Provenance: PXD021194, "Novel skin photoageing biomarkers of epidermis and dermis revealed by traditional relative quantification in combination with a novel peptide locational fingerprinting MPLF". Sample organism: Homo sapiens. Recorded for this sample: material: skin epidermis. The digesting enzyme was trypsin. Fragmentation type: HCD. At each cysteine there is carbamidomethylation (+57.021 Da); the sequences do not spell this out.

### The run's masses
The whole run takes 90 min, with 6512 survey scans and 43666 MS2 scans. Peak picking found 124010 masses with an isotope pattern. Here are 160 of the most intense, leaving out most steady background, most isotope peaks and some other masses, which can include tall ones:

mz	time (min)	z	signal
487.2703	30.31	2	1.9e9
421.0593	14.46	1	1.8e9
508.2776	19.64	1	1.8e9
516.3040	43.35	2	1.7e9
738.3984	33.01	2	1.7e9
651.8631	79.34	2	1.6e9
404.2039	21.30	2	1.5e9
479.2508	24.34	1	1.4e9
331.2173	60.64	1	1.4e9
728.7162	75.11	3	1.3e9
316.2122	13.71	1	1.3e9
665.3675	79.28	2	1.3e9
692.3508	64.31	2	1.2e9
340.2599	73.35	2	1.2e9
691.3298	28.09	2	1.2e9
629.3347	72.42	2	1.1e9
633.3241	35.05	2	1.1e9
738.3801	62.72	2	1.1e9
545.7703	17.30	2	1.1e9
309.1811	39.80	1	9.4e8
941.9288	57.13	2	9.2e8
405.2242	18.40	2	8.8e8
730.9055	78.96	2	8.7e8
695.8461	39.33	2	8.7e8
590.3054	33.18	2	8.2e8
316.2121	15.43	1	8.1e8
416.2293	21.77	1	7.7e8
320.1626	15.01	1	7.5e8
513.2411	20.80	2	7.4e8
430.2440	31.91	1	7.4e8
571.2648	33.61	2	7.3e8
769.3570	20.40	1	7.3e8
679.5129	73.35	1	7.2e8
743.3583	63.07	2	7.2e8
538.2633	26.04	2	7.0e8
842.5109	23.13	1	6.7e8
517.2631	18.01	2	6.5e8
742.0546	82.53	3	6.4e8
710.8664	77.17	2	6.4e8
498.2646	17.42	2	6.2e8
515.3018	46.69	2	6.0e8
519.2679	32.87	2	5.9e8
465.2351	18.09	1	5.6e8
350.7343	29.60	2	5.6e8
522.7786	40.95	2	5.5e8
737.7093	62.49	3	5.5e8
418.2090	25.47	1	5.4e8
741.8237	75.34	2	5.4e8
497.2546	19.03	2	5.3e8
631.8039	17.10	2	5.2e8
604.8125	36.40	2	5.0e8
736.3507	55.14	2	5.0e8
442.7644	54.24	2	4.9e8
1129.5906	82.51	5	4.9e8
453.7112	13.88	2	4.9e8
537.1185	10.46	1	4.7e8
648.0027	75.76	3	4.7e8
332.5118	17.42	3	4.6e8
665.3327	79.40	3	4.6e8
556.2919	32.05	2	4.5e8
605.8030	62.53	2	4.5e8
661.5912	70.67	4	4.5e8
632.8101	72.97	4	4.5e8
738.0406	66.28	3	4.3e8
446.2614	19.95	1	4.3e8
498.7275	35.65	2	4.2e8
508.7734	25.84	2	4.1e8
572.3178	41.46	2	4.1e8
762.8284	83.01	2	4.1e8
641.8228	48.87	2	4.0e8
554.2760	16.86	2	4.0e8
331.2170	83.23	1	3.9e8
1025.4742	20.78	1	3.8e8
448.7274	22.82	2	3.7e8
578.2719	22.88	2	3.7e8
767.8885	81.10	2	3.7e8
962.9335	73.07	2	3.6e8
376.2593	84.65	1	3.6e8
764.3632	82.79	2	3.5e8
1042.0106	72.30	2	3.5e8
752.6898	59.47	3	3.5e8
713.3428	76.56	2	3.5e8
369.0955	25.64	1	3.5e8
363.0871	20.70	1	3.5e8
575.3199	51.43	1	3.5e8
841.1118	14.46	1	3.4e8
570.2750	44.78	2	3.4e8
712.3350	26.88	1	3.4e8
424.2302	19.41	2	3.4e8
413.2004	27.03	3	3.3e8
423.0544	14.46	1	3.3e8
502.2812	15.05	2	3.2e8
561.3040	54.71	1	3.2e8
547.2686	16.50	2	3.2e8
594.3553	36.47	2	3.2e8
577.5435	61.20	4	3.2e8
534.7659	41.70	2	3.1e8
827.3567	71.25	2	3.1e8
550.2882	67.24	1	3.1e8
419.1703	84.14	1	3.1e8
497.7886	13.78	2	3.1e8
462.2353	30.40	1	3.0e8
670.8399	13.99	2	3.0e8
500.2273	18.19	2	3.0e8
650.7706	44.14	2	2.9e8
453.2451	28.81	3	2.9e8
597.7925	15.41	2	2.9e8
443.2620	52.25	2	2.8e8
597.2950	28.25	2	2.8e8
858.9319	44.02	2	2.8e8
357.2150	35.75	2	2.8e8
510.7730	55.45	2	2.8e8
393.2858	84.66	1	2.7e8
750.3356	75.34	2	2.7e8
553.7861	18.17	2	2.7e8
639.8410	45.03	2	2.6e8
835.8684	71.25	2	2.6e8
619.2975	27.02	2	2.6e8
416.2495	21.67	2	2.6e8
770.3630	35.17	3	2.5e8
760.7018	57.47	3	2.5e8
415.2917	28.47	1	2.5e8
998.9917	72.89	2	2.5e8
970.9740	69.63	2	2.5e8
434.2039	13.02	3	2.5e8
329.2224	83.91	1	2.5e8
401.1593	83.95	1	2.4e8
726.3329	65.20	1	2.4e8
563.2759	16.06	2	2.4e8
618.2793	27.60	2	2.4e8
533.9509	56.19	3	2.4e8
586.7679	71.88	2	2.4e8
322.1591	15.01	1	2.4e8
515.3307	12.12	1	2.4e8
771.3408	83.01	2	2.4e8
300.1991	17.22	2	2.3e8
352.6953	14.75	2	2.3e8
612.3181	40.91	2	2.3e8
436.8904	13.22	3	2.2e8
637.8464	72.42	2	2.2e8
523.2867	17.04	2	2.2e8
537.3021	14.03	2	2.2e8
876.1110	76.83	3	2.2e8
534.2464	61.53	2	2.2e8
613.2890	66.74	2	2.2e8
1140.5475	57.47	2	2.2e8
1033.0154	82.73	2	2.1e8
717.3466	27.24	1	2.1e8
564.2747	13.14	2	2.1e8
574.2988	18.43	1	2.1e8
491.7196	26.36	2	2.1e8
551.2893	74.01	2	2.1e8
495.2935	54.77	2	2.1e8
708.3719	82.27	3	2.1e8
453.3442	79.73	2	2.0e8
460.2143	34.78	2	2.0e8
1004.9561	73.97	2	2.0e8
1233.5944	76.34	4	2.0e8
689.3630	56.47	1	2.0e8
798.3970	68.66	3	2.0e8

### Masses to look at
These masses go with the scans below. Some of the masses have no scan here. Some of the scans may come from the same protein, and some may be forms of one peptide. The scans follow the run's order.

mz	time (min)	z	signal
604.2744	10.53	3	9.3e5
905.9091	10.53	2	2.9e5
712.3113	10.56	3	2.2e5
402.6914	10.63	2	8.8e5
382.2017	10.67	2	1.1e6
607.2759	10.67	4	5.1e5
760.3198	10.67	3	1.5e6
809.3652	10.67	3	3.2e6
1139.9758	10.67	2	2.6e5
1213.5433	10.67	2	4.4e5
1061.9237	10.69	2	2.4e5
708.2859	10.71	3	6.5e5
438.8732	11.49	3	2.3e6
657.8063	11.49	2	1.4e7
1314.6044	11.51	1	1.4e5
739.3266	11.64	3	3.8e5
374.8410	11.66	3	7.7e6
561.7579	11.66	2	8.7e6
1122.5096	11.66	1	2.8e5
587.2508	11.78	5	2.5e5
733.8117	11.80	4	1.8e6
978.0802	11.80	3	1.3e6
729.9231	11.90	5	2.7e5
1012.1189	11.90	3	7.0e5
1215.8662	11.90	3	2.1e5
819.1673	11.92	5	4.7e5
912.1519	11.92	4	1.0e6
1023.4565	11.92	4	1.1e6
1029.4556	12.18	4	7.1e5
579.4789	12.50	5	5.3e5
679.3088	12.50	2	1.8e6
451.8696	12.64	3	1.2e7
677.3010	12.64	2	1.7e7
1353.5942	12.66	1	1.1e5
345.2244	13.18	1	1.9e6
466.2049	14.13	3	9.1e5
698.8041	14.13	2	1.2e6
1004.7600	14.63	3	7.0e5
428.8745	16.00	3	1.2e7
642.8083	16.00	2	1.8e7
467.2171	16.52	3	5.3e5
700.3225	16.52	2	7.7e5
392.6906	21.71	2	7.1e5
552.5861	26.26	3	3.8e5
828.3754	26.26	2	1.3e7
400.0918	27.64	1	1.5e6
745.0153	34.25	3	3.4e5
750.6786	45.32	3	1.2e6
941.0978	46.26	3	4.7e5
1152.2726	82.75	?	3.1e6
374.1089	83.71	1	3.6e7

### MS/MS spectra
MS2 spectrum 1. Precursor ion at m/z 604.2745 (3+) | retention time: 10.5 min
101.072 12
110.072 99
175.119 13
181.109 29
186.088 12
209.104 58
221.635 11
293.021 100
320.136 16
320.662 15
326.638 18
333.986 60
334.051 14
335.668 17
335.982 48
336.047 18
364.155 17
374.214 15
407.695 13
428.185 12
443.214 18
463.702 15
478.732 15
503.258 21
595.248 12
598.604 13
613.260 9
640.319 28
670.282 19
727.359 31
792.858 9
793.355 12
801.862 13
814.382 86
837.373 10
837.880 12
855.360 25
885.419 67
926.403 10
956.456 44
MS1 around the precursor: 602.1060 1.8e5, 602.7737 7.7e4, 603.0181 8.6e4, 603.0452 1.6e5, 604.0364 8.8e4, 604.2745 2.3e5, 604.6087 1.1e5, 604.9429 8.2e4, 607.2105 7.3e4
What each peak is:
ion	m/z
imm(Q)	101.072
imm(H)	110.072
y(1)	175.119
a(2)	181.109
internal-GQ	186.088
b(2)	209.104
b(3)-H2O	320.136
y(5)^2	320.662
b(7)-H2O^2	326.638
b(8)^2	364.155
y(3)	374.214
y(7)^2	407.695
b(9)^2	428.185
y(8)^2	443.214
b(10)^2	463.702
y(9)^2	478.732
y(4)	503.258
b(6)-H2O	595.248
p-NH3^3	598.604
b(6)	613.260
y(5)	640.319
b(7)	670.282
y(16)-H2O^2	792.858
y(16)-NH3^2	793.355
y(16)^2	801.862
y(7)	814.382
y(17)^2	837.373
y(17)^2 isotope	837.880
b(9)	855.360
y(8)	885.419
b(10)	926.403
y(9)	956.456
Ranked matches:
#1 HAETSSGGQAASSHEQAR 0.99

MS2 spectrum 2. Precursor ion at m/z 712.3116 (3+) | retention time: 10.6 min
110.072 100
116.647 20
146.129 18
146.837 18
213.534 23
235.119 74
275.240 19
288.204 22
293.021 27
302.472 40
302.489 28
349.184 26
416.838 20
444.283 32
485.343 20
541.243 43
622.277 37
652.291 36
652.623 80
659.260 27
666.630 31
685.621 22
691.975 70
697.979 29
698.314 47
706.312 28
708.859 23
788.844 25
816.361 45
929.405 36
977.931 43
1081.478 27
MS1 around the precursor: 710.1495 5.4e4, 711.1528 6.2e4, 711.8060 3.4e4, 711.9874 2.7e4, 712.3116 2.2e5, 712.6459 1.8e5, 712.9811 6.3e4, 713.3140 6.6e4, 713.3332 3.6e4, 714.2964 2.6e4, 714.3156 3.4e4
What each peak is:
ion	m/z
imm(H)	110.072
b(2)	235.119
y(3)	349.184
y(11)^2	541.243
y(6)	622.277
p-NH3^3	706.312
y(8)	816.361
y(11)	1081.478
Ranked matches:
#1 HPGSHHEDRAGHGHSADSSR selected as M+1 0.70

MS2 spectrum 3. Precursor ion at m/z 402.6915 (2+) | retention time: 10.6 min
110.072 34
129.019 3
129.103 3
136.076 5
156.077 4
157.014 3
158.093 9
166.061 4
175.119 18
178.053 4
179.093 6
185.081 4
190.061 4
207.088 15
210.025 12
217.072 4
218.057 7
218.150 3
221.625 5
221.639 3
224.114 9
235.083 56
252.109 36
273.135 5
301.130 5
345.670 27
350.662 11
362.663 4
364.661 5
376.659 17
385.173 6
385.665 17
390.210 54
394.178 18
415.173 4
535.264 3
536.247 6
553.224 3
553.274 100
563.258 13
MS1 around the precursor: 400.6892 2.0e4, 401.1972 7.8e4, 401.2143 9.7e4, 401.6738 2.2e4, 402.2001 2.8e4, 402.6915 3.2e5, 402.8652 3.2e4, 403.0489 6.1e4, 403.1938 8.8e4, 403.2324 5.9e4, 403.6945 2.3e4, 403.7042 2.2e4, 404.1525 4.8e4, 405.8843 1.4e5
What each peak is:
ion	m/z
imm(H)	110.072
imm(Y)	136.076
y(1)-NH3	158.093
y(1)	175.119
a(2)	224.114
b(2)-NH3	235.083
b(2)	252.109
internal-HY-CO	273.135
internal-HY	301.130
y(6)^2	345.670
y(4)	390.210
p-NH3^2	394.178
b(3)	415.173
y(5)-H2O	535.264
y(5)-NH3	536.247
y(5)	553.274
Ranked matches:
#1 NHYGSAR 0.98

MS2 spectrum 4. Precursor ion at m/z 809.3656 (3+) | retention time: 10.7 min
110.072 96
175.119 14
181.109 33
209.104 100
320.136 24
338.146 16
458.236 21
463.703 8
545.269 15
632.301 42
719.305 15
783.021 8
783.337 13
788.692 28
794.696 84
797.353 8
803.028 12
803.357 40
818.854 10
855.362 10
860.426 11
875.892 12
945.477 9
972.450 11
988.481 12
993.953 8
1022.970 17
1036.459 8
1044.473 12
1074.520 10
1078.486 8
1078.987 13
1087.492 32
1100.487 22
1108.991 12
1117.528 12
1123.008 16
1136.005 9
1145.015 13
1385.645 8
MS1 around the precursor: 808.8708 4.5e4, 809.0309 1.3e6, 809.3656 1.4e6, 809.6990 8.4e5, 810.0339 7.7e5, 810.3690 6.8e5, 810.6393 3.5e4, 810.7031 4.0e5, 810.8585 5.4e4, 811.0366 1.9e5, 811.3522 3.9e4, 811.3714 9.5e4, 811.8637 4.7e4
What each peak is:
ion	m/z
imm(H)	110.072
y(1)	175.119
a(2)	181.109
b(2)	209.104
b(3)-H2O	320.136
b(3)	338.146
y(4)	458.236
b(10)^2	463.703
y(5)	545.269
y(6)	632.301
b(15)^2	719.305
p-H2O^3	803.028
p-NH3^3	803.357
b(9)	855.362
y(9)	988.481
y(20)^2	993.953
y(21)^2	1044.473
y(22)^2	1108.991
y(10)	1117.528
y(23)-NH3^2	1136.005
Ranked matches:
#1 HAETSSGGQAASSHEQ(deam)ARSSPGER selected as M+1 0.90

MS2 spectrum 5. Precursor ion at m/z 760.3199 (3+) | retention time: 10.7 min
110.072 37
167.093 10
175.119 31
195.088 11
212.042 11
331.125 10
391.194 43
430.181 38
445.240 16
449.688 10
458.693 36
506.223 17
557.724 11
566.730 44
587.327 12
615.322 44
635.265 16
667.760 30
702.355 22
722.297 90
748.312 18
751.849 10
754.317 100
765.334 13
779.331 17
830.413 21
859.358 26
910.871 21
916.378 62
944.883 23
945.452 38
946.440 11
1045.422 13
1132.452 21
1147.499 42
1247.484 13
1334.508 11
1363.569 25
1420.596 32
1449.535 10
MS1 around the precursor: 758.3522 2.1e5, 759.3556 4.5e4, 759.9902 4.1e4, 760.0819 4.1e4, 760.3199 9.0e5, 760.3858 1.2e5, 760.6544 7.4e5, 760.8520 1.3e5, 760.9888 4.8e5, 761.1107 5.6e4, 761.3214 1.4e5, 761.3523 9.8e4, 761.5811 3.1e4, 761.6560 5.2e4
What each peak is:
ion	m/z
imm(H)	110.072
internal-GH-CO	167.093
y(1)	175.119
internal-GH	195.088
internal-SQD	331.125
y(3)	391.194
y(7)^2	430.181
y(8)-H2O^2	449.688
y(8)^2	458.693
y(4)	506.223
y(10)-H2O^2	557.724
y(10)^2	566.730
a(6)	587.327
b(6)	615.322
y(5)	635.265
y(12)^2	667.760
b(7)	702.355
y(6)	722.297
p-H2O^3	754.317
b(15)^2	779.331
b(8)	830.413
y(7)	859.358
y(8)	916.378
b(18)^2	944.883
y(9)	1045.422
y(10)	1132.452
b(11)	1147.499
y(11)	1247.484
y(12)	1334.508
b(13)	1363.569
b(14)	1420.596
y(13)	1449.535
Ranked matches:
#1 RQGSSVSQDSDSEGHSEDSER 0.99

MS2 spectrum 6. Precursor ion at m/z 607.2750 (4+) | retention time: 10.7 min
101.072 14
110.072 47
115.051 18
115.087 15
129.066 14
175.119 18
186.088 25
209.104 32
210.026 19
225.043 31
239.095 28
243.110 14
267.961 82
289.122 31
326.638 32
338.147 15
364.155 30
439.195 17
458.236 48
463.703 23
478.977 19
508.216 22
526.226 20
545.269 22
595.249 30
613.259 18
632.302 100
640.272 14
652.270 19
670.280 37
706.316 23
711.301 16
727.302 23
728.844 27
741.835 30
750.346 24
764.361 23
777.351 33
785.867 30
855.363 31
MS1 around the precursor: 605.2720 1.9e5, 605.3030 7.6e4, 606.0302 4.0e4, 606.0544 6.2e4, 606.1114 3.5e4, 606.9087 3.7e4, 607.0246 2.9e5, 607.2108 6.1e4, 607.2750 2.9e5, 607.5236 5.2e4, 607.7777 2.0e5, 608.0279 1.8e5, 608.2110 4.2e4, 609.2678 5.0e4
What each peak is:
ion	m/z
imm(Q)	101.072
imm(H)	110.072
internal-GG	115.051
y(1)	175.119
internal-GQ	186.088
b(2)	209.104
internal-GGQ	243.110
b(7)-H2O^2	326.638
b(3)	338.147
b(8)^2	364.155
b(4)	439.195
y(4)	458.236
b(10)^2	463.703
b(5)-H2O	508.216
b(5)	526.226
y(5)	545.269
b(6)-H2O	595.249
b(6)	613.259
y(6)	632.302
b(7)-H2O	652.270
b(7)	670.280
y(13)-NH3^2	706.316
b(8)	727.302
y(14)-NH3^2	741.835
y(14)^2	750.346
y(15)-NH3^2	777.351
y(15)^2	785.867
b(9)	855.363
Ranked matches:
#1 HAETSSGGQAASSHEQ(deam)ARSSPGER selected as M+1 0.90

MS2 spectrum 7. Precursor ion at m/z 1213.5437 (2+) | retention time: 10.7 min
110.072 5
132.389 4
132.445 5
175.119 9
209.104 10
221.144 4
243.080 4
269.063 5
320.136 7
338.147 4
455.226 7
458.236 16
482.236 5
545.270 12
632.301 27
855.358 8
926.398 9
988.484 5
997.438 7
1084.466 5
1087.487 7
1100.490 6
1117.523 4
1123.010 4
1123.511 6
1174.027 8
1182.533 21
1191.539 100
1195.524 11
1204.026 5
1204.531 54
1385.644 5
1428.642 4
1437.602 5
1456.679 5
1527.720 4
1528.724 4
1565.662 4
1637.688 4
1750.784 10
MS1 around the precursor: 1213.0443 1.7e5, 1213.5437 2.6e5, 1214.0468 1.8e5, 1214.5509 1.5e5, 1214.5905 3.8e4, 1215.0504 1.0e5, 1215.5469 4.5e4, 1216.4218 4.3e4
What each peak is:
ion	m/z
imm(H)	110.072
y(1)	175.119
b(2)	209.104
b(3)-H2O	320.136
b(3)	338.147
y(4)	458.236
y(5)	545.270
y(6)	632.301
b(9)	855.358
b(10)	926.398
y(9)	988.484
b(11)	997.438
b(12)	1084.466
y(10)-NH3	1100.490
y(10)	1117.523
p-H2O^2	1204.026
p-NH3^2	1204.531
y(13)	1428.642
b(15)	1437.602
b(17)	1637.688
Ranked matches:
#1 HAETSSGGQAASSHEQ(deam)ARSSPGER selected as M+1 0.90

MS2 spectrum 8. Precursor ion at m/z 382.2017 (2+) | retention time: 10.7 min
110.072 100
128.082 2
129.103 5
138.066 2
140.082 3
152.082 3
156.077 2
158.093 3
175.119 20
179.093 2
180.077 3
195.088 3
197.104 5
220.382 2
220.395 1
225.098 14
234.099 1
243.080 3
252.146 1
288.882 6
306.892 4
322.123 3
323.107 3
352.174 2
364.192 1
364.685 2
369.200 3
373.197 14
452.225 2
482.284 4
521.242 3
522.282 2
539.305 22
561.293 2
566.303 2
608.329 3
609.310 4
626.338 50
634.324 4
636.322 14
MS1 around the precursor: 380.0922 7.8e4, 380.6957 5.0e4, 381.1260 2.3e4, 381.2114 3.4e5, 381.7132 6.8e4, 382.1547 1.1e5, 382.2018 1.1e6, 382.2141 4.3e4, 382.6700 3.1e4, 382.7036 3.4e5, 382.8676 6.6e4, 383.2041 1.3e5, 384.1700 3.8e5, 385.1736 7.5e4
What each peak is:
ion	m/z
imm(H)	110.072
y(1)-NH3	158.093
y(1)	175.119
internal-GH	195.088
a(2)	197.104
b(2)	225.098
y(3)-NH3	352.174
y(3)	369.200
p-H2O^2	373.197
b(5)	452.225
y(4)	482.284
y(5)-NH3	522.282
y(5)	539.305
y(6)-H2O	608.329
y(6)-NH3	609.310
y(6)	626.338
Ranked matches:
#1 HSGIGHR 0.99

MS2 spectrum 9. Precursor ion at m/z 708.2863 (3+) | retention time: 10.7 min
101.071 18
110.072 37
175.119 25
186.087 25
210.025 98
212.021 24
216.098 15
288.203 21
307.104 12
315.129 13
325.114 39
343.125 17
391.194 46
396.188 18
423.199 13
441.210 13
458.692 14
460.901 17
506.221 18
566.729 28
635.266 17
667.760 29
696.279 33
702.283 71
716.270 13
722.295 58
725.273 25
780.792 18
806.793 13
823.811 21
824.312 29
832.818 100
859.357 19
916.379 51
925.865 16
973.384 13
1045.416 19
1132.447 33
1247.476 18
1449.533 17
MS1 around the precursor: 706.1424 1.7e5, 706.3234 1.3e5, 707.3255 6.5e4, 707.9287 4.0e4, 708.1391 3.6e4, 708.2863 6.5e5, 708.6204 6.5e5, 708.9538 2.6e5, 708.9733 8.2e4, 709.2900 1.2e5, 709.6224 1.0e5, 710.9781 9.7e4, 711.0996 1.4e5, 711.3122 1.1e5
Compared with scan 5, the neutral mass is about 156.10 Da lighter. Shared peaks include scan 5's y(8), y(8)^2, y(9), y(10), y(10)^2, y(11), y(12)^2 and y(13).
What each peak is:
ion	m/z
a(1)	101.071
imm(H)	110.072
y(1)	175.119
b(2)	186.087
internal-SQ	216.098
b(4)-NH3	343.125
y(3)	391.194
b(5)-H2O	441.210
y(8)^2	458.692
y(4)	506.221
y(10)^2	566.729
y(5)	635.266
y(12)^2	667.760
p-H2O^3	702.283
y(13)-H2O^2	716.270
y(6)	722.295
y(13)^2	725.273
y(14)-NH3^2	780.792
y(15)-H2O^2	823.811
y(15)-NH3^2	824.312
y(15)^2	832.818
y(7)	859.357
y(8)	916.379
y(17)^2	925.865
b(10)-H2O	973.384
y(9)	1045.416
y(10)	1132.447
y(11)	1247.476
y(13)	1449.533
Ranked matches:
#1 QGSSVSQDSDSEGHSEDSER 0.99

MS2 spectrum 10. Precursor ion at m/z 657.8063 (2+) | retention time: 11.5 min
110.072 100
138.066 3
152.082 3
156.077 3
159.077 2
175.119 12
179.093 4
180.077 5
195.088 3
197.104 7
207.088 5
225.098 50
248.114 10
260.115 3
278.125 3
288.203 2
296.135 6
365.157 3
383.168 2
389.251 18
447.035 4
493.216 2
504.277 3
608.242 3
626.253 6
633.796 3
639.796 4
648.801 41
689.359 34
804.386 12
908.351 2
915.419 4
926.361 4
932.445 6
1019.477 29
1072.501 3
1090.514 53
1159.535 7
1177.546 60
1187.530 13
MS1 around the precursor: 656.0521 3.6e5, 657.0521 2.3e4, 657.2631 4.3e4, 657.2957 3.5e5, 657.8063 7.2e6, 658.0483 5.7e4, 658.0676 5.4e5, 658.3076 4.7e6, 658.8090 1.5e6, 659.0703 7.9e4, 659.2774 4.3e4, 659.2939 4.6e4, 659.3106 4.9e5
What each peak is:
ion	m/z
imm(H)	110.072
internal-SA	159.077
y(1)	175.119
a(2)	197.104
b(2)-H2O	207.088
b(2)	225.098
b(3)-H2O	278.125
y(2)	288.203
b(3)	296.135
b(4)-H2O	365.157
b(4)	383.168
y(3)	389.251
b(5)-H2O	493.216
y(4)	504.277
b(6)-H2O	608.242
b(6)	626.253
p-H2O^2	648.801
y(6)	689.359
y(7)	804.386
b(9)-H2O	908.351
y(8)-NH3	915.419
b(9)	926.361
y(8)	932.445
y(9)	1019.477
y(10)-H2O	1072.501
y(10)	1090.514
y(11)-H2O	1159.535
y(11)	1177.546
Ranked matches:
#1 HSASQDGQDTIR 0.99

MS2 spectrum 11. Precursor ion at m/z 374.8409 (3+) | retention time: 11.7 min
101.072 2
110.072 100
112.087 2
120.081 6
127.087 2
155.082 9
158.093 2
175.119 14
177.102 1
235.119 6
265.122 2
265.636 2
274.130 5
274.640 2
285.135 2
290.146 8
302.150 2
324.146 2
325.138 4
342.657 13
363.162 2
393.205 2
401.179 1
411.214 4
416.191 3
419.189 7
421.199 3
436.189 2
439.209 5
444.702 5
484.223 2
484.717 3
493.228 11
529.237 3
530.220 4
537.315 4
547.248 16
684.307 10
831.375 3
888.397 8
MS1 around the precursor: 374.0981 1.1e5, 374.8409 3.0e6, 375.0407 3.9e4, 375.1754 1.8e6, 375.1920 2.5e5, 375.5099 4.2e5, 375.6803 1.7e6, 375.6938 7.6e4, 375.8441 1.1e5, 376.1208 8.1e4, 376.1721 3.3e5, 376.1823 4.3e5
What each peak is:
ion	m/z
imm(Q)	101.072
imm(H)	110.072
imm(R-NH3)	112.087
imm(F)	120.081
internal-PG-CO	127.087
internal-PG	155.082
y(1)-NH3	158.093
y(1)	175.119
b(2)	235.119
y(4)-H2O^2	265.122
y(4)^2	274.130
internal-FH	285.135
y(2)	290.146
internal-PGF	302.150
y(5)^2	342.657
y(3)-H2O	401.179
a(4)	411.214
y(6)^2	416.191
y(3)	419.189
b(4)-H2O	421.199
y(7)-NH3^2	436.189
b(4)	439.209
y(7)^2	444.702
y(8)-H2O^2	484.223
y(8)-NH3^2	484.717
y(8)^2	493.228
y(4)-H2O	529.237
y(4)-NH3	530.220
y(4)	547.248
y(5)	684.307
y(6)	831.375
y(7)	888.397
Ranked matches:
#1 HPGFHQEDR 0.99

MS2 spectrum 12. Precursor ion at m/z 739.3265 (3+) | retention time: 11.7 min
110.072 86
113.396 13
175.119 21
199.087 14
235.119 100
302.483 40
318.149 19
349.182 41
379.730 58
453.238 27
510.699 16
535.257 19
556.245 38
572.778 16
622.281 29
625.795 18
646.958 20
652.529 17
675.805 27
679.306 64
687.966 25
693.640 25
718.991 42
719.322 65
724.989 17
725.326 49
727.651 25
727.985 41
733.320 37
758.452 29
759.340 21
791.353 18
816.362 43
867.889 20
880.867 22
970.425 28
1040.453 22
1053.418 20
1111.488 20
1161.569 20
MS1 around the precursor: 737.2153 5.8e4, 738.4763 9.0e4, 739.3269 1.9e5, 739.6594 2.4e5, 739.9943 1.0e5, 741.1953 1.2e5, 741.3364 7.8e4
What each peak is:
ion	m/z
imm(H)	110.072
y(1)	175.119
b(2)	235.119
y(3)	349.182
y(11)^2	556.245
y(6)	622.281
y(19)^3	693.640
p-H2O^3	733.320
y(7)	759.340
y(8)	816.362
y(16)-NH3^2	880.867
y(10)	1040.453
y(11)	1111.488
Ranked matches:
#1 HPGFHQ(deam)EDRASHGHSADSSR 0.90

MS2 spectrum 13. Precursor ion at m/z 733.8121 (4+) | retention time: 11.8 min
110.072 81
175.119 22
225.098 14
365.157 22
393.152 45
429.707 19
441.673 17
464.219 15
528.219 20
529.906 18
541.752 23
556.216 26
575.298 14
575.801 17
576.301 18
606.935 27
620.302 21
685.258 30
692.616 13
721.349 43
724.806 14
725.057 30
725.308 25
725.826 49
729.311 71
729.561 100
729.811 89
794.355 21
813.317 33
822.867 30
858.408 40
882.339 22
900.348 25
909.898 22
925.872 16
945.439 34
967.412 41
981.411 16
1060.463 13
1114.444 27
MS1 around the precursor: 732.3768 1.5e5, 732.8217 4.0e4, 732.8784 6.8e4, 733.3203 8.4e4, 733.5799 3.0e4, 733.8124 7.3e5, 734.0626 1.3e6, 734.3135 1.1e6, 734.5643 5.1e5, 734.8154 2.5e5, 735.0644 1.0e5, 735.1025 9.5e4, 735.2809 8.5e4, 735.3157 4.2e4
What each peak is:
ion	m/z
imm(H)	110.072
y(1)	175.119
internal-SH	225.098
a(4)	365.157
b(4)	393.152
y(7)^2	429.707
b(8)-H2O^2	441.673
y(8)-H2O^2	464.219
a(5)	528.219
y(14)^3	529.906
y(9)^2	541.752
b(5)	556.216
y(17)^3	606.935
y(5)	620.302
b(6)	685.258
y(6)	721.349
y(13)^2	725.826
p-H2O^4	729.311
p-NH3^4	729.561
p-NH3^4 isotope	729.811
y(14)^2	794.355
b(7)	813.317
y(15)^2	822.867
y(7)	858.408
b(8)-H2O	882.339
b(8)	900.348
y(17)^2	909.898
b(18)^2	925.872
y(8)	945.439
y(18)^2	967.412
b(9)-H2O	981.411
y(20)^2	1060.463
b(10)	1114.444
Ranked matches:
#1 (pyro)-QGSHYEQSVDSSGHSGSHHSHTTSQER 0.99

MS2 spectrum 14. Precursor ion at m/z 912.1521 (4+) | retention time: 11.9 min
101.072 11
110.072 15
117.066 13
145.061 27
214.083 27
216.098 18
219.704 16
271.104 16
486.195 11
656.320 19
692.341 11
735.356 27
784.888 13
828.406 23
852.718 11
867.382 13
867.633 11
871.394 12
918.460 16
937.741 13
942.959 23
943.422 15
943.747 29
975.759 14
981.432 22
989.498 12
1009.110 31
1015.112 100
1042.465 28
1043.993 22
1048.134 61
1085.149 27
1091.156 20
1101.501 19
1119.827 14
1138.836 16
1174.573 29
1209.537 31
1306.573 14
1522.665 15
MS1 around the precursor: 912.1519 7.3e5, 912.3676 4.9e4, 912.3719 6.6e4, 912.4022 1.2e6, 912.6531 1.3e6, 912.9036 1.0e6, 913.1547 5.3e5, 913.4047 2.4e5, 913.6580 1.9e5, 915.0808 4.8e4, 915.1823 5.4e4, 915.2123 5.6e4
What each peak is:
ion	m/z
imm(Q)	101.072
imm(H)	110.072
a(2)	117.066
b(2)	145.061
b(3)-H2O	214.083
internal-SQ	216.098
b(4)-H2O	271.104
b(6)-H2O	486.195
y(12)^2	656.320
y(14)^2	735.356
y(15)^2	784.888
y(16)^2	828.406
y(25)^3	871.394
y(8)	918.460
y(18)^2	942.959
y(27)^3	943.422
y(28)^3	981.432
y(9)	989.498
y(29)^3	1015.112
y(20)^2	1043.993
y(30)^3	1048.134
y(21)^2	1101.501
y(32)^3	1119.827
y(33)^3	1138.836
y(11)	1174.573
y(23)^2	1209.537
y(25)^2	1306.573
Ranked matches:
#1 GSSGSQVTNSEGHSEDSDTQSVSAHGQAGPHQQSHK 0.99

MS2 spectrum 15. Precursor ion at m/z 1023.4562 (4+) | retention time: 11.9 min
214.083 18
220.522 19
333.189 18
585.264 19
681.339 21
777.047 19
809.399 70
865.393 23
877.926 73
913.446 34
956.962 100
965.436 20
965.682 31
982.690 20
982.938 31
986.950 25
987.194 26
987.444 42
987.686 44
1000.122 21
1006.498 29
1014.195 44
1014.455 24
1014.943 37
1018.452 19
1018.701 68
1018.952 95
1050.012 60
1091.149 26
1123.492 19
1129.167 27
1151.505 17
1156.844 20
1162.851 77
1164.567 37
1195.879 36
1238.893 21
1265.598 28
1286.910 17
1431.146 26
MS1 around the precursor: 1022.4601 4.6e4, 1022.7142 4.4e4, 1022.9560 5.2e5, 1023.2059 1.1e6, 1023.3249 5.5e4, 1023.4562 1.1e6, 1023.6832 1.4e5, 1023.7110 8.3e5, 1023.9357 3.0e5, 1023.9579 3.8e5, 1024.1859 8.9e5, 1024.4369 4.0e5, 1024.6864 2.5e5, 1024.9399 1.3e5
What each peak is:
ion	m/z
b(3)-H2O	214.083
y(3)	333.189
b(7)-H2O	585.264
y(12)^2	681.339
y(15)^2	809.399
y(16)^2	877.926
y(17)^2	913.446
y(18)^2	956.962
y(28)^3	1000.122
y(19)^2	1006.498
p-H2O^4	1018.452
p-NH3^4	1018.701
p-NH3^4 isotope	1018.952
y(20)^2	1050.012
y(31)^3	1091.149
y(32)^3	1129.167
y(33)^3	1162.851
y(22)^2	1164.567
y(34)^3	1195.879
y(24)^2	1265.598
y(27)^2	1431.146
Ranked matches:
#1 GSSGSQVTNSEGHSEDSDTQSVSAHGQAGPHQQSHKESAR selected as M+2 0.90

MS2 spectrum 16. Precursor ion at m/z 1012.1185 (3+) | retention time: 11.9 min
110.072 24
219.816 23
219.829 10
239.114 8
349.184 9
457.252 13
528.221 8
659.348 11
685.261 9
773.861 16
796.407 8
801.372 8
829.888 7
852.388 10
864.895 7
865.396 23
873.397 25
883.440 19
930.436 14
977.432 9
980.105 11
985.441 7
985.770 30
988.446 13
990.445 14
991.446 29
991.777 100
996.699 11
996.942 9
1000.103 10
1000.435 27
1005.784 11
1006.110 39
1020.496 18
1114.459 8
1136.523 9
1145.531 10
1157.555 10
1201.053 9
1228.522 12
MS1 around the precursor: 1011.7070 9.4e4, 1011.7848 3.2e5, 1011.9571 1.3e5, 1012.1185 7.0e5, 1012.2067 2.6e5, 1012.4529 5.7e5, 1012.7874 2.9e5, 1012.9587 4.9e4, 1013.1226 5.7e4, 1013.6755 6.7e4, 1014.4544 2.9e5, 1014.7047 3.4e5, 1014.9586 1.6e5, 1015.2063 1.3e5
What each peak is:
ion	m/z
imm(H)	110.072
y(4)	457.252
y(6)	659.348
b(6)-H2O	685.261
y(7)	796.407
y(14)^2	801.372
y(15)^2	829.888
y(16)^2	873.397
y(8)	883.440
p-H2O^3	1005.784
p-NH3^3	1006.110
y(9)	1020.496
y(10)	1157.555
Ranked matches:
#1 Q(deam)GSYHEQSVDRSGHSGYHHSHTTPQGR selected as M+1 0.55
#2 QGSYHEQ(deam)SVDRSGHSGYHHSHTTPQGR selected as M+1 0.35

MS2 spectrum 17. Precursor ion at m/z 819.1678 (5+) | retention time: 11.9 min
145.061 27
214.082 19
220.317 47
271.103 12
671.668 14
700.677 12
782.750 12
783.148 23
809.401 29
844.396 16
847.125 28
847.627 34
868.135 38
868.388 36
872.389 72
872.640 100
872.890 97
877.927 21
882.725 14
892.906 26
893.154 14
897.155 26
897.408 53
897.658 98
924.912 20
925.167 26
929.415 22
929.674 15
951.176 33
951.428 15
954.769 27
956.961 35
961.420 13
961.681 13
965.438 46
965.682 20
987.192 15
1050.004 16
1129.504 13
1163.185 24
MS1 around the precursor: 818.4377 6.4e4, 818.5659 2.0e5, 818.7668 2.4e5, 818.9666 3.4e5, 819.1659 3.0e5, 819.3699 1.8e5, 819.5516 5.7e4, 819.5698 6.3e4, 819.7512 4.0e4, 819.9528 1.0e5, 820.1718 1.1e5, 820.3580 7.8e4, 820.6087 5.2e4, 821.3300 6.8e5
What each peak is:
ion	m/z
b(2)	145.061
b(3)-H2O	214.082
b(4)-H2O	271.103
y(15)^2	809.401
y(16)^2	877.927
y(18)^2	956.961
b(30)^3	961.420
y(20)^2	1050.004
Ranked matches:
#1 GSSGSQVTNSEGHSEDSDTQSVSAHGQAGPHQQSHKESAR selected as M+3 0.60

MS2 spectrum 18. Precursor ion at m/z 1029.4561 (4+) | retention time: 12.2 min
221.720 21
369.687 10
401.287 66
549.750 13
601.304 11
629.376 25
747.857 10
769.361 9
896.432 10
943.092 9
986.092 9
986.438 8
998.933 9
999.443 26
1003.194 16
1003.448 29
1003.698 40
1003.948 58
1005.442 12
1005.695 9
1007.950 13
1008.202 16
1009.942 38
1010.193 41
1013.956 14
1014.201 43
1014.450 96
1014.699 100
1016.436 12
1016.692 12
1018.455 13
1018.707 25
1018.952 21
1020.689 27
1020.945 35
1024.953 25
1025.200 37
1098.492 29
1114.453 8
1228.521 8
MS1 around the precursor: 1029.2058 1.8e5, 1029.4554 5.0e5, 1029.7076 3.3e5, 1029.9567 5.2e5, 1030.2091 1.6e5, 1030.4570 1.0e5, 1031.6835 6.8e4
What each peak is:
ion	m/z
y(7)^2	369.687
y(11)^2	549.750
y(6)	601.304
y(15)^2	769.361
y(9)	896.432
b(9)	1016.436
y(11)	1098.492
b(10)-NH3	1114.453
Ranked matches:
#1 QGSYHEQSVDRSGHSGYHHSHTTPQ(deam)GRSDASHGQSGPR selected as M+2 0.40
#2 Q(deam)GSYHEQSVDRSGHSGYHHSHTTPQGRSDASHGQSGPR selected as M+2 0.10
#3 QGSYHEQ(deam)SVDRSGHSGYHHSHTTPQGRSDASHGQSGPR selected as M+2 0.05

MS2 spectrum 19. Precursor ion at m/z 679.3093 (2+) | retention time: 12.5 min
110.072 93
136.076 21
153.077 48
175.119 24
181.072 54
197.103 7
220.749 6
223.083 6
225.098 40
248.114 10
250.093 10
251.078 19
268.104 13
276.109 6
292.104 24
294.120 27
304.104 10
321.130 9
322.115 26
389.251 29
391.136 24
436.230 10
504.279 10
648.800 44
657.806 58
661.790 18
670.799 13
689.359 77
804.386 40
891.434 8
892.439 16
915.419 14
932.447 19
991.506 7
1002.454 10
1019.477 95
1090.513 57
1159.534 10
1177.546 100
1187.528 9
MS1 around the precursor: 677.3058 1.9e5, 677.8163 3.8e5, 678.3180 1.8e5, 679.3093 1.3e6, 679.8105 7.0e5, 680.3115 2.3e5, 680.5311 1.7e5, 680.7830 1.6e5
Compared with scan 10, the neutral mass is about 43.01 Da heavier. Recurring here: scan 10's y(3), y(4), y(6), y(7), y(8), y(9), y(10) and y(11). Moved by the same mass: that scan's b(2) to 268.104.
What each peak is:
ion	m/z
imm(H)	110.072
a(1)	153.077
y(1)	175.119
b(1)	181.072
b(2)-H2O	250.093
b(2)	268.104
b(3)-H2O	321.130
y(3)	389.251
y(4)	504.279
p-NH3^2	670.799
y(6)	689.359
y(7)	804.386
y(8)-NH3	915.419
y(8)	932.447
y(9)-NH3	1002.454
y(9)	1019.477
y(10)	1090.513
y(11)-H2O	1159.534
y(11)	1177.546
Ranked matches:
#1 (carb)-HSASQDGQDTIR 0.90

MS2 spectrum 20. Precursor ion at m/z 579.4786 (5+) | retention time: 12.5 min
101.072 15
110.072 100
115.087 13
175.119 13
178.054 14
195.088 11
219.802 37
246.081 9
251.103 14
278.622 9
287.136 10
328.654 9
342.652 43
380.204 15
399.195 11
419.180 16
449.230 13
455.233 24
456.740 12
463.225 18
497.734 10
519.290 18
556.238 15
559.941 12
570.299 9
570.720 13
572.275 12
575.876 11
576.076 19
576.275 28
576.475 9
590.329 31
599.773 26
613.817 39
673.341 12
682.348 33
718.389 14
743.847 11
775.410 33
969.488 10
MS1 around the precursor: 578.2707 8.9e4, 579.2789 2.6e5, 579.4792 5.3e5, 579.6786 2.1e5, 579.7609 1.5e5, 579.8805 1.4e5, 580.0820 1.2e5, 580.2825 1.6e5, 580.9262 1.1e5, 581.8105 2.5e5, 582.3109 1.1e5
What each peak is:
ion	m/z
imm(Q)	101.072
imm(H)	110.072
y(1)	175.119
b(2)	195.088
b(5)^2	278.622
internal-QSA	287.136
b(6)^2	342.652
b(7)^2	399.195
b(4)	419.180
y(14)^3	455.233
y(9)^2	456.740
b(8)^2	463.225
b(9)-H2O^2	497.734
y(5)	519.290
b(5)	556.238
y(12)^2	570.299
y(6)	590.329
b(11)^2	599.773
y(13)^2	613.817
y(14)-H2O^2	673.341
y(14)^2	682.348
y(7)	718.389
y(8)	775.410
y(10)	969.488
Ranked matches:
#1 HGSHHQLQSADSSRHSGIGHGQASSAVR selected as M+2 0.55
#2 HGSHHQLQ(deam)SADSSRHSGIGHGQASSAVR selected as M+1 0.35

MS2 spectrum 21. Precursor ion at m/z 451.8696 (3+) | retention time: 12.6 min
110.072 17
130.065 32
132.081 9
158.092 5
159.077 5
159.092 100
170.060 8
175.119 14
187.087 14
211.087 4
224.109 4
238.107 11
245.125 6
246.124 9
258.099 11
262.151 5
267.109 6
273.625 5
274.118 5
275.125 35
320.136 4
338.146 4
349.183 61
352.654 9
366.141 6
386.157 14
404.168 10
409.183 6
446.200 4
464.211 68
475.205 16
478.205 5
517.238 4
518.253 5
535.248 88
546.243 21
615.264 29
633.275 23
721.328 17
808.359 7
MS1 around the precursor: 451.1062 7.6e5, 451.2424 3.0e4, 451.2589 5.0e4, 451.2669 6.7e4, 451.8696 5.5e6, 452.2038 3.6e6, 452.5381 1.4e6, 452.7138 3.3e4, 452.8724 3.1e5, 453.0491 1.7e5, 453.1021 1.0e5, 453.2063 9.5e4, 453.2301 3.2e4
What each peak is:
ion	m/z
imm(H)	110.072
y(1)-NH3	158.092
internal-AS	159.077
imm(W)	159.092
y(1)	175.119
b(4)^2	238.107
y(2)-NH3	245.125
internal-SW-CO	246.124
y(2)	262.151
internal-HE	267.109
b(5)^2	273.625
internal-SW	274.118
b(2)	275.125
internal-HEA-H2O	320.136
internal-HEA	338.146
y(3)	349.183
y(6)-NH3^2	352.654
b(3)-H2O	386.157
b(3)	404.168
internal-HEAA	409.183
y(4)-H2O	446.200
y(4)	464.211
b(4)	475.205
y(5)-H2O	517.238
y(5)	535.248
b(5)	546.243
b(6)-H2O	615.264
b(6)	633.275
y(6)	721.328
y(7)	808.359
Ranked matches:
#1 HHEAASWADSSR 0.99

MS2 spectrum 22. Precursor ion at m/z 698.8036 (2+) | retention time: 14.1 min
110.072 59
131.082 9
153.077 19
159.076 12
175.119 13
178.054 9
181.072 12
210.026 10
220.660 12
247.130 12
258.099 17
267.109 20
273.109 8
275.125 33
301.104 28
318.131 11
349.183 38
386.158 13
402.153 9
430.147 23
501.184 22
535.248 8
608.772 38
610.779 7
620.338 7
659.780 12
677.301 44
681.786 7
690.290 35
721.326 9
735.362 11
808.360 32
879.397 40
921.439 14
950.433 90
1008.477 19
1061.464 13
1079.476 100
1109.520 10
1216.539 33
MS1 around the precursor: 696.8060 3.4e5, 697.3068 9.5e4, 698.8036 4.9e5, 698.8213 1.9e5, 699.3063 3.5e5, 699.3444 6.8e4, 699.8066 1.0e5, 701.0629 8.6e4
Against scan 21, this peptide measures about 43.01 Da heavier. Recurring here: that scan's y(1), y(3), y(5), y(6) and y(7). Shifted by that mass: scan 21's b(2) to 318.131.
What each peak is:
ion	m/z
imm(H)	110.072
internal-AS-CO	131.082
a(1)	153.077
internal-AS	159.076
y(1)	175.119
b(1)	181.072
internal-HE	267.109
b(2)	318.131
y(3)	349.183
y(5)	535.248
y(11)^2	608.772
p-NH3^2	690.290
y(6)	721.326
y(7)	808.360
y(8)	879.397
y(9)	950.433
y(10)-H2O	1061.464
y(10)	1079.476
y(11)	1216.539
Ranked matches:
#1 (carb)-HHEAASWADSSR 0.85

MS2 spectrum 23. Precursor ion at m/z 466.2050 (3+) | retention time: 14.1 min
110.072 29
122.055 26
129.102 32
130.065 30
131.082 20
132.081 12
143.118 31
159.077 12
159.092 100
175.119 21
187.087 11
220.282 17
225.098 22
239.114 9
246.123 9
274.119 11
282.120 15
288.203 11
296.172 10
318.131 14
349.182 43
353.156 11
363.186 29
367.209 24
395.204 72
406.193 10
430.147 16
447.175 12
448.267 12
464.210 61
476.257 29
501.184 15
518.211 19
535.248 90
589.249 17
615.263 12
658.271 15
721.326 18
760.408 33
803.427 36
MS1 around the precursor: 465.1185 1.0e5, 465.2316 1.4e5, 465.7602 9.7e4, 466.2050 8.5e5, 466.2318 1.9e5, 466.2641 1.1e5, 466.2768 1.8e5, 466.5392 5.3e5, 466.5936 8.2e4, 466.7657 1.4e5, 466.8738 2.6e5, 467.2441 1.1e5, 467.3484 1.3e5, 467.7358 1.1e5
The same neutral mass as scan 22, in a different charge state and at about the same time. The peaks in common include scan 22's b(2), y(1), y(3), y(5) and y(6).
What each peak is:
ion	m/z
imm(H)	110.072
internal-AS-CO	131.082
internal-AS	159.077
imm(W)	159.092
y(1)	175.119
internal-SW-CO	246.123
internal-SW	274.119
b(2)	318.131
y(3)	349.182
b(3)	447.175
y(4)	464.210
b(4)	518.211
y(5)	535.248
b(5)	589.249
b(6)-H2O	658.271
y(6)	721.326
Ranked matches:
#1 (carb)-HHEAASWADSSR 0.80

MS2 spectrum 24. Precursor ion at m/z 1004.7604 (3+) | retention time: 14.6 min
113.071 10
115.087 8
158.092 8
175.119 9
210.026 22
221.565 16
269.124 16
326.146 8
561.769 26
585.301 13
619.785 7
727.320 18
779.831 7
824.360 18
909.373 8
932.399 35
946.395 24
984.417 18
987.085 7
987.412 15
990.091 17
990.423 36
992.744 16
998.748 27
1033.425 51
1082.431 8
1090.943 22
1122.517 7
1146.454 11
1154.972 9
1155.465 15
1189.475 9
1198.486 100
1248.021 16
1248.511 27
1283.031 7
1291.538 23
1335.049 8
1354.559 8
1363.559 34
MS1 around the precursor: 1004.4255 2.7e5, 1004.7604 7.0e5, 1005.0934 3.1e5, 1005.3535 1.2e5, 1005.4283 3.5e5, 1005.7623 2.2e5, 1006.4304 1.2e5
What each peak is:
ion	m/z
y(1)-NH3	158.092
y(1)	175.119
b(2)-NH3	269.124
b(3)-NH3	326.146
y(10)^2	561.769
y(13)^2	727.320
y(15)^2	824.360
y(26)^3	909.373
y(17)^2	932.399
p-NH3^3	998.748
y(19)^2	1033.425
y(20)-NH3^2	1082.431
y(20)^2	1090.943
y(21)-NH3^2	1146.454
y(21)^2	1154.972
y(21)^2 isotope	1155.465
y(22)-H2O^2	1189.475
y(22)^2	1198.486
y(23)^2	1248.021
y(24)-NH3^2	1283.031
y(24)^2	1291.538
y(25)^2	1335.049
y(26)-H2O^2	1354.559
y(26)^2	1363.559
Ranked matches:
#1 RQ(deam)GSSVSQDSDSEGHSEDSERWSGSASR selected as M+1 0.85

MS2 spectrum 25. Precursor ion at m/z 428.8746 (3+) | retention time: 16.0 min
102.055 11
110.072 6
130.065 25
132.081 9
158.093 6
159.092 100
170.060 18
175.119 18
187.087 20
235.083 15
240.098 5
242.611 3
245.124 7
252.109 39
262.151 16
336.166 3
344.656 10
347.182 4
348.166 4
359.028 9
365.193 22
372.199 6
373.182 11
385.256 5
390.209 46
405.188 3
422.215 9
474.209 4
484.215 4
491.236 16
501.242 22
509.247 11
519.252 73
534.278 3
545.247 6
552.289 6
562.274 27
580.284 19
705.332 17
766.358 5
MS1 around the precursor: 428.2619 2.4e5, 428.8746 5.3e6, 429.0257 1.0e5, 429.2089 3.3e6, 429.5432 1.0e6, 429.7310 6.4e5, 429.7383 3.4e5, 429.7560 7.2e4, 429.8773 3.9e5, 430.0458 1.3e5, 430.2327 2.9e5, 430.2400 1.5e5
What each peak is:
ion	m/z
imm(E)	102.055
imm(H)	110.072
y(1)-NH3	158.093
imm(W)	159.092
y(1)	175.119
b(2)-NH3	235.083
y(2)-NH3	245.124
b(2)	252.109
y(2)	262.151
y(5)-NH3^2	344.656
b(3)-H2O	347.182
b(3)-NH3	348.166
b(3)	365.193
y(3)-H2O	372.199
y(3)-NH3	373.182
y(3)	390.209
b(4)-NH3	405.188
b(4)	422.215
b(5)-H2O	491.236
y(4)-H2O	501.242
b(5)	509.247
y(4)	519.252
a(6)	552.289
b(6)-H2O	562.274
b(6)	580.284
y(5)	705.332
b(7)	766.358
Ranked matches:
#1 NHLGSAWEQSR 0.99

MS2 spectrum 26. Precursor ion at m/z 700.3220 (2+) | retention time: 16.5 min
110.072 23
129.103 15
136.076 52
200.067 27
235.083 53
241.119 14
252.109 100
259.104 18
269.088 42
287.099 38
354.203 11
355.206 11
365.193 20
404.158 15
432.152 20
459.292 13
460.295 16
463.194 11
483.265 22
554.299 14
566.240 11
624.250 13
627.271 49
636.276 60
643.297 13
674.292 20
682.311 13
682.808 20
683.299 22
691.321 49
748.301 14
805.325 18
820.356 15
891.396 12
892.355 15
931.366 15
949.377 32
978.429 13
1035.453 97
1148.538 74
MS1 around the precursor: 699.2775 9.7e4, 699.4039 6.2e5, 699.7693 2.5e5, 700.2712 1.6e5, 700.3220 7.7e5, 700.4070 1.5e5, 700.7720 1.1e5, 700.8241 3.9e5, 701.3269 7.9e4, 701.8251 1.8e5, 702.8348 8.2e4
Relative to scan 25, this peptide measures about 115.03 Da heavier. Recurring here: scan 25's b(2) and b(3). Shifted by that mass: that scan's y(5) to 820.356 (y(6) here).
What each peak is:
ion	m/z
imm(H)	110.072
b(2)-NH3	235.083
b(2)	252.109
b(3)	365.193
y(11)^2	643.297
p-H2O^2	691.321
y(6)	820.356
y(7)	891.396
y(8)	978.429
y(9)	1035.453
y(10)	1148.538
Ranked matches:
#1 NHLGSAWEQSRD 0.95

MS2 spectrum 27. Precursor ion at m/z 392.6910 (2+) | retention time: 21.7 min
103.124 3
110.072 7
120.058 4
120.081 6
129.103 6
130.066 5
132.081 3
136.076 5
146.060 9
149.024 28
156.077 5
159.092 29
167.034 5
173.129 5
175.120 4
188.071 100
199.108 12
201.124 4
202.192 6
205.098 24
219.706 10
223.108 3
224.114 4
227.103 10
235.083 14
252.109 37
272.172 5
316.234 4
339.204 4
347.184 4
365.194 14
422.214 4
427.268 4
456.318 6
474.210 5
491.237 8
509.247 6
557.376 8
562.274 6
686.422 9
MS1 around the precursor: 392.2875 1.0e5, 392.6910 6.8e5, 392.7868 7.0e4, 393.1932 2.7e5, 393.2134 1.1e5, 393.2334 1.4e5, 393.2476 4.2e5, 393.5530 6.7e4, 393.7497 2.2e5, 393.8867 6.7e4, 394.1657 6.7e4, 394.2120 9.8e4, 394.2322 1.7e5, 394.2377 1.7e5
Relative to scan 25, this peptide measures about 500.23 Da lighter. Shared peaks include scan 25's b(2), b(3), b(4) and b(5). Moved by the same mass: that scan's y(5) to 205.098 (y(1) here).
What each peak is:
ion	m/z
imm(H)	110.072
imm(W)	159.092
y(1)	205.098
a(2)	224.114
b(2)-NH3	235.083
b(2)	252.109
b(3)-H2O	347.184
b(3)	365.194
b(4)	422.214
b(5)-H2O	491.237
b(5)	509.247
b(6)-H2O	562.274
Ranked matches:
#1 NHLGSAW 0.98

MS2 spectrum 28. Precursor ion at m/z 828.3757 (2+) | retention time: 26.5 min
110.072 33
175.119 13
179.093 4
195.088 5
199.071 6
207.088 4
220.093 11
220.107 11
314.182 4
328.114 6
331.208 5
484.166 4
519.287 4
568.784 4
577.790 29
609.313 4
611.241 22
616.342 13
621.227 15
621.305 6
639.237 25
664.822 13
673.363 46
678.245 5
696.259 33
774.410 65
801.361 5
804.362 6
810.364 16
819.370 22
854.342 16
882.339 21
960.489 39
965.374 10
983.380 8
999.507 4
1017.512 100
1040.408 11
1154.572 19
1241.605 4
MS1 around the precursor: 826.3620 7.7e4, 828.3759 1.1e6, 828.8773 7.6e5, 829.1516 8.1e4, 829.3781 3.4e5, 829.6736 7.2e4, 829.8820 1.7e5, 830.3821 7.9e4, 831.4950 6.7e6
What each peak is:
ion	m/z
imm(H)	110.072
y(1)	175.119
internal-HG	195.088
b(2)	199.071
y(3)-NH3	314.182
b(3)	328.114
y(3)	331.208
b(5)-H2O	484.166
y(5)	519.287
y(11)-H2O^2	568.784
y(11)^2	577.790
a(6)	611.241
y(6)	616.342
b(6)-H2O	621.227
y(12)^2	621.305
b(6)	639.237
y(13)^2	664.822
y(7)	673.363
b(7)-H2O	678.245
b(7)	696.259
y(8)	774.410
p-H2O^2	819.370
a(8)	854.342
b(8)	882.339
y(9)	960.489
b(9)-H2O	965.374
b(9)	983.380
y(10)-H2O	999.507
y(10)	1017.512
b(10)	1040.408
y(11)	1154.572
y(12)	1241.605
Ranked matches:
#1 (pyro)-QSESSHGWTGPSTGVR 0.99

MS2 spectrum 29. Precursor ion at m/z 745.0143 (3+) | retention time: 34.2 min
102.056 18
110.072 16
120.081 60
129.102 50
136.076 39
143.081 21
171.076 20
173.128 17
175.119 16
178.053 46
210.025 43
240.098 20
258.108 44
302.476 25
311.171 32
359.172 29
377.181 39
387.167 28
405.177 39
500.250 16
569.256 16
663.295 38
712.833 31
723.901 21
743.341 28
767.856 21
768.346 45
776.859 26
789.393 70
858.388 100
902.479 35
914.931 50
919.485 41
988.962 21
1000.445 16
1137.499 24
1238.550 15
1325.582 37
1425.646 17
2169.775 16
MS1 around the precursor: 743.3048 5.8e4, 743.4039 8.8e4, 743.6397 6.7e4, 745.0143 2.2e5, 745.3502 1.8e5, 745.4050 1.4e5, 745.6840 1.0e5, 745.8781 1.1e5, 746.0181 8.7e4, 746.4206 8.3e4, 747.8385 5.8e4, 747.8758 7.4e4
What each peak is:
ion	m/z
imm(E)	102.056
imm(H)	110.072
imm(F)	120.081
imm(Y)	136.076
a(2)	143.081
b(2)	171.076
y(1)	175.119
b(3)-H2O	240.098
b(3)	258.108
a(4)	377.181
b(4)-H2O	387.167
b(4)	405.177
b(5)-H2O	500.250
y(10)^2	569.256
y(12)^2	663.295
y(13)^2	712.833
y(7)	743.341
y(14)-H2O^2	767.856
y(14)-NH3^2	768.346
y(14)^2	776.859
y(15)^2	858.388
y(16)^2	914.931
y(9)	1000.445
y(10)	1137.499
y(11)	1238.550
y(12)	1325.582
Ranked matches:
#1 (+26)-SGSFIYQVSTHEQSESAHGR 0.35
#2 (+26)-SGSFLYQVSTHEQSESAHGR 0.35

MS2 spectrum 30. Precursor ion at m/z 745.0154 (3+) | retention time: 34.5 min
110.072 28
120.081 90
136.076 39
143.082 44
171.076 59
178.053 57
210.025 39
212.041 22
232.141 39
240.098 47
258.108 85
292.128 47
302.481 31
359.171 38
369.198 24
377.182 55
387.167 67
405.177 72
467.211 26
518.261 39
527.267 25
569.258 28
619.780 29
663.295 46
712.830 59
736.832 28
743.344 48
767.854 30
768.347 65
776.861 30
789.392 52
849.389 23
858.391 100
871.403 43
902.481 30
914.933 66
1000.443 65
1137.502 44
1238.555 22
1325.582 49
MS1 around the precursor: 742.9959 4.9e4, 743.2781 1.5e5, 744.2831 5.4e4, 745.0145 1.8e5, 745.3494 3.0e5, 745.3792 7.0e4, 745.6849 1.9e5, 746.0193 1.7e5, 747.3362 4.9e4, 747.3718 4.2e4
What each peak is:
ion	m/z
imm(H)	110.072
imm(F)	120.081
imm(Y)	136.076
a(2)	143.082
b(2)	171.076
y(2)	232.141
b(3)-H2O	240.098
b(3)	258.108
internal-YQ	292.128
y(3)	369.198
a(4)	377.182
b(4)-H2O	387.167
b(4)	405.177
b(5)	518.261
y(5)	527.267
y(10)^2	569.258
y(11)^2	619.780
y(12)^2	663.295
y(13)^2	712.830
y(7)	743.344
y(14)-H2O^2	767.854
y(14)-NH3^2	768.347
y(14)^2	776.861
y(15)-H2O^2	849.389
y(15)^2	858.391
y(8)	871.403
y(16)^2	914.933
y(9)	1000.443
y(10)	1137.502
y(11)	1238.555
y(12)	1325.582
Ranked matches:
#1 (+26)-SGSFIYQVSTHEQSESAHGR 0.45
#2 (+26)-SGSFLYQVSTHEQSESAHGR 0.45

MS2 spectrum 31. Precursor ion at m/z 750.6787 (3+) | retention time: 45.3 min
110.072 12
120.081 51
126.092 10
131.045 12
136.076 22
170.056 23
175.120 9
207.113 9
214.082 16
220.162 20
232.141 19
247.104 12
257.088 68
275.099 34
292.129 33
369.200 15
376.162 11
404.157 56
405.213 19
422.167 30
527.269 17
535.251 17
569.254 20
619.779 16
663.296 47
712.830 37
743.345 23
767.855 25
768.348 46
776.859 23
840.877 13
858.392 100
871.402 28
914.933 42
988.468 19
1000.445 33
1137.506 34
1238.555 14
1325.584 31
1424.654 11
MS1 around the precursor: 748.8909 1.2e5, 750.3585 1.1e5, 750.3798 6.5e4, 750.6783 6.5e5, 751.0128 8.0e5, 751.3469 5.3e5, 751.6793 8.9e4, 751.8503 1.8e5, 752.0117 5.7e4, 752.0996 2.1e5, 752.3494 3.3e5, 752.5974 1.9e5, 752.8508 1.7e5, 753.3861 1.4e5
What each peak is:
ion	m/z
imm(H)	110.072
imm(F)	120.081
b(1)	131.045
imm(Y)	136.076
b(2)-H2O	170.056
y(1)	175.120
y(2)	232.141
a(3)	247.104
b(3)-H2O	257.088
b(3)	275.099
internal-YQ	292.129
y(3)	369.200
b(4)-H2O	404.157
internal-IYQ	405.213
b(4)	422.167
y(5)	527.269
b(5)	535.251
y(10)^2	569.254
y(11)^2	619.779
y(12)^2	663.296
y(13)^2	712.830
y(7)	743.345
y(14)-H2O^2	767.855
y(14)-NH3^2	768.348
y(14)^2	776.859
y(15)^2	858.392
y(8)	871.402
y(16)^2	914.933
y(17)^2	988.468
y(9)	1000.445
y(10)	1137.506
y(11)	1238.555
y(12)	1325.584
y(13)	1424.654
Ranked matches:
#1 (carb)-SGSFIYQVSTHEQSESAHGR 0.45
#2 (carb)-SGSFLYQVSTHEQSESAHGR 0.45

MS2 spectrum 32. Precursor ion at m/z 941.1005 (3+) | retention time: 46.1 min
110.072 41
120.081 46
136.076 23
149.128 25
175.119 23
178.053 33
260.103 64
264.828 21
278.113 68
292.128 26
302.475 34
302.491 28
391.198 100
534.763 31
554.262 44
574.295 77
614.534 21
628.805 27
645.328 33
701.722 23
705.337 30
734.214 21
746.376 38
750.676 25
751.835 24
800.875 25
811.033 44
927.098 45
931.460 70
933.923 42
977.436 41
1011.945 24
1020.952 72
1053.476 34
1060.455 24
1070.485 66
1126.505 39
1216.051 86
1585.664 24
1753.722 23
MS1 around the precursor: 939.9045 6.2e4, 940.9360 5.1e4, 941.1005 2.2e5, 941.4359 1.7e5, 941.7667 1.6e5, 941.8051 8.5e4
What each peak is:
ion	m/z
imm(H)	110.072
imm(F)	120.081
imm(Y)	136.076
y(1)	175.119
b(2)-H2O	260.103
b(2)	278.113
internal-YQ	292.128
b(3)	391.198
y(11)^2	534.763
b(4)	554.262
y(6)	574.295
y(13)^2	628.805
y(7)	645.328
y(8)	746.376
y(16)^2	800.875
y(23)^3	811.033
y(10)	931.460
y(18)^2	933.923
y(19)^2	977.436
y(20)-H2O^2	1011.945
y(20)^2	1020.952
y(21)^2	1070.485
y(23)^2	1216.051
Ranked matches:
#1 (carb)-SFLYQVSSHEQSESTHGQTAPSTGGR 0.90

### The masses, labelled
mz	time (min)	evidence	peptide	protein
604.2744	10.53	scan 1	HAETSSGGQAASSHEQAR	FLG
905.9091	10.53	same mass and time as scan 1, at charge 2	HAETSSGGQAASSHEQAR	FLG
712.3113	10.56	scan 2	HPGSHHEDRAGHGHSADSSR selected as M+1 (uncertain)	FLG, if the peptide is right
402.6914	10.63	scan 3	NHYGSAR	FLG
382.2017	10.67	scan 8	HSGIGHR	FLG
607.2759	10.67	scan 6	HAETSSGGQAASSHEQ(deam)ARSSPGER selected as M+1	FLG
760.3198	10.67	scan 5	RQGSSVSQDSDSEGHSEDSER	FLG
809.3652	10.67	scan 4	HAETSSGGQAASSHEQ(deam)ARSSPGER selected as M+1	FLG
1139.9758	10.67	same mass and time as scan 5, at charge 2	RQGSSVSQDSDSEGHSEDSER	FLG
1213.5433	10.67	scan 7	HAETSSGGQAASSHEQ(deam)ARSSPGER selected as M+1	FLG
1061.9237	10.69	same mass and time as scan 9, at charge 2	QGSSVSQDSDSEGHSEDSER	FLG
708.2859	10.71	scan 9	QGSSVSQDSDSEGHSEDSER	FLG
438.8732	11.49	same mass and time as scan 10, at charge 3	HSASQDGQDTIR	FLG
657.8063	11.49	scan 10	HSASQDGQDTIR	FLG
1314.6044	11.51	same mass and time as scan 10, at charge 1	HSASQDGQDTIR	FLG
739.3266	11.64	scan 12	HPGFHQ(deam)EDRASHGHSADSSR	FLG
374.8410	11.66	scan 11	HPGFHQEDR	FLG
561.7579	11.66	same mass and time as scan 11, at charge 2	HPGFHQEDR	FLG
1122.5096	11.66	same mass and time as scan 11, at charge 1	HPGFHQEDR	FLG
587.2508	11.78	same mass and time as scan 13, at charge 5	(pyro)-QGSHYEQSVDSSGHSGSHHSHTTSQER	FLG
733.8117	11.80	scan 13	(pyro)-QGSHYEQSVDSSGHSGSHHSHTTSQER	FLG
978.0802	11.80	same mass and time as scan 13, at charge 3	(pyro)-QGSHYEQSVDSSGHSGSHHSHTTSQER	FLG
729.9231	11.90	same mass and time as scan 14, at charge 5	GSSGSQVTNSEGHSEDSDTQSVSAHGQAGPHQQSHK	FLG
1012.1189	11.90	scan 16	Q(deam)GSYHEQSVDRSGHSGYHHSHTTPQGR selected as M+1 (uncertain)	FLG
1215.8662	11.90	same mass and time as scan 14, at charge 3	GSSGSQVTNSEGHSEDSDTQSVSAHGQAGPHQQSHK	FLG
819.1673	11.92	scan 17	GSSGSQVTNSEGHSEDSDTQSVSAHGQAGPHQQSHKESAR selected as M+3 (uncertain)	FLG, if the peptide is right
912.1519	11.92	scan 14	GSSGSQVTNSEGHSEDSDTQSVSAHGQAGPHQQSHK	FLG
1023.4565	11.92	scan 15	GSSGSQVTNSEGHSEDSDTQSVSAHGQAGPHQQSHKESAR selected as M+2	FLG
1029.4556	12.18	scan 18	QGSYHEQSVDRSGHSGYHHSHTTPQ(deam)GRSDASHGQSGPR selected as M+2 (only a guess)	FLG, if the peptide is right
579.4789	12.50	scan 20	HGSHHQLQSADSSRHSGIGHGQASSAVR selected as M+2 (uncertain)	FLG
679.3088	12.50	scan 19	(carb)-HSASQDGQDTIR	FLG
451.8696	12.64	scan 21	HHEAASWADSSR	FLG
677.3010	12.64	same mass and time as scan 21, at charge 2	HHEAASWADSSR	FLG
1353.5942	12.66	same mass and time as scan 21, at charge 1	HHEAASWADSSR	FLG
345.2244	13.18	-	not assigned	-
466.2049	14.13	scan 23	(carb)-HHEAASWADSSR (uncertain)	FLG, if the peptide is right
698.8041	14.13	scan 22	(carb)-HHEAASWADSSR	FLG
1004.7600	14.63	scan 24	RQ(deam)GSSVSQDSDSEGHSEDSERWSGSASR selected as M+1	FLG
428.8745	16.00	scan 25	NHLGSAWEQSR	FLG
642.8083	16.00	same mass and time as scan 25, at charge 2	NHLGSAWEQSR	FLG
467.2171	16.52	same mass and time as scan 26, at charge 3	NHLGSAWEQSRD	FLG
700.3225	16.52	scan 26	NHLGSAWEQSRD	FLG
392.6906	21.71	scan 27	NHLGSAW	FLG
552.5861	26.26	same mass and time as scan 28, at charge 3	(pyro)-QSESSHGWTGPSTGVR	FLG
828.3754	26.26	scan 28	(pyro)-QSESSHGWTGPSTGVR	FLG
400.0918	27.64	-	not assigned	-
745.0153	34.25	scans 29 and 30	(+26)-SGSFIYQVSTHEQSESAHGR (I or L uncertain)	FLG
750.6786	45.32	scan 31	(carb)-SGSFIYQVSTHEQSESAHGR (I or L uncertain)	FLG
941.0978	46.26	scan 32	(carb)-SFLYQVSSHEQSESTHGQTAPSTGGR	FLG
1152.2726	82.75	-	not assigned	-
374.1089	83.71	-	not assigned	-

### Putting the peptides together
- Scans 1, 3, 4, 5, 6, 7, 8, 9, 10, 11, 12, 13, 14, 15, 16, 19, 20, 21, 22, 24, 25, 26, 27, 28, 30, 31 and 32: 22 peptides of Filaggrin (FLG, P20930). These scans cover residues 802-817, 831-842, 941-968, 1009-1032, 1114-1133, 1237-1248, 1308-1327, 1370-1376, 1389-1428, 1440-1465, 1501-1527, 1617-1623, 1825-1851, 1941-1952 and 2005-2032 of its 4061 residues. Scans 2, 17, 18, 23 and 29 may belong here too.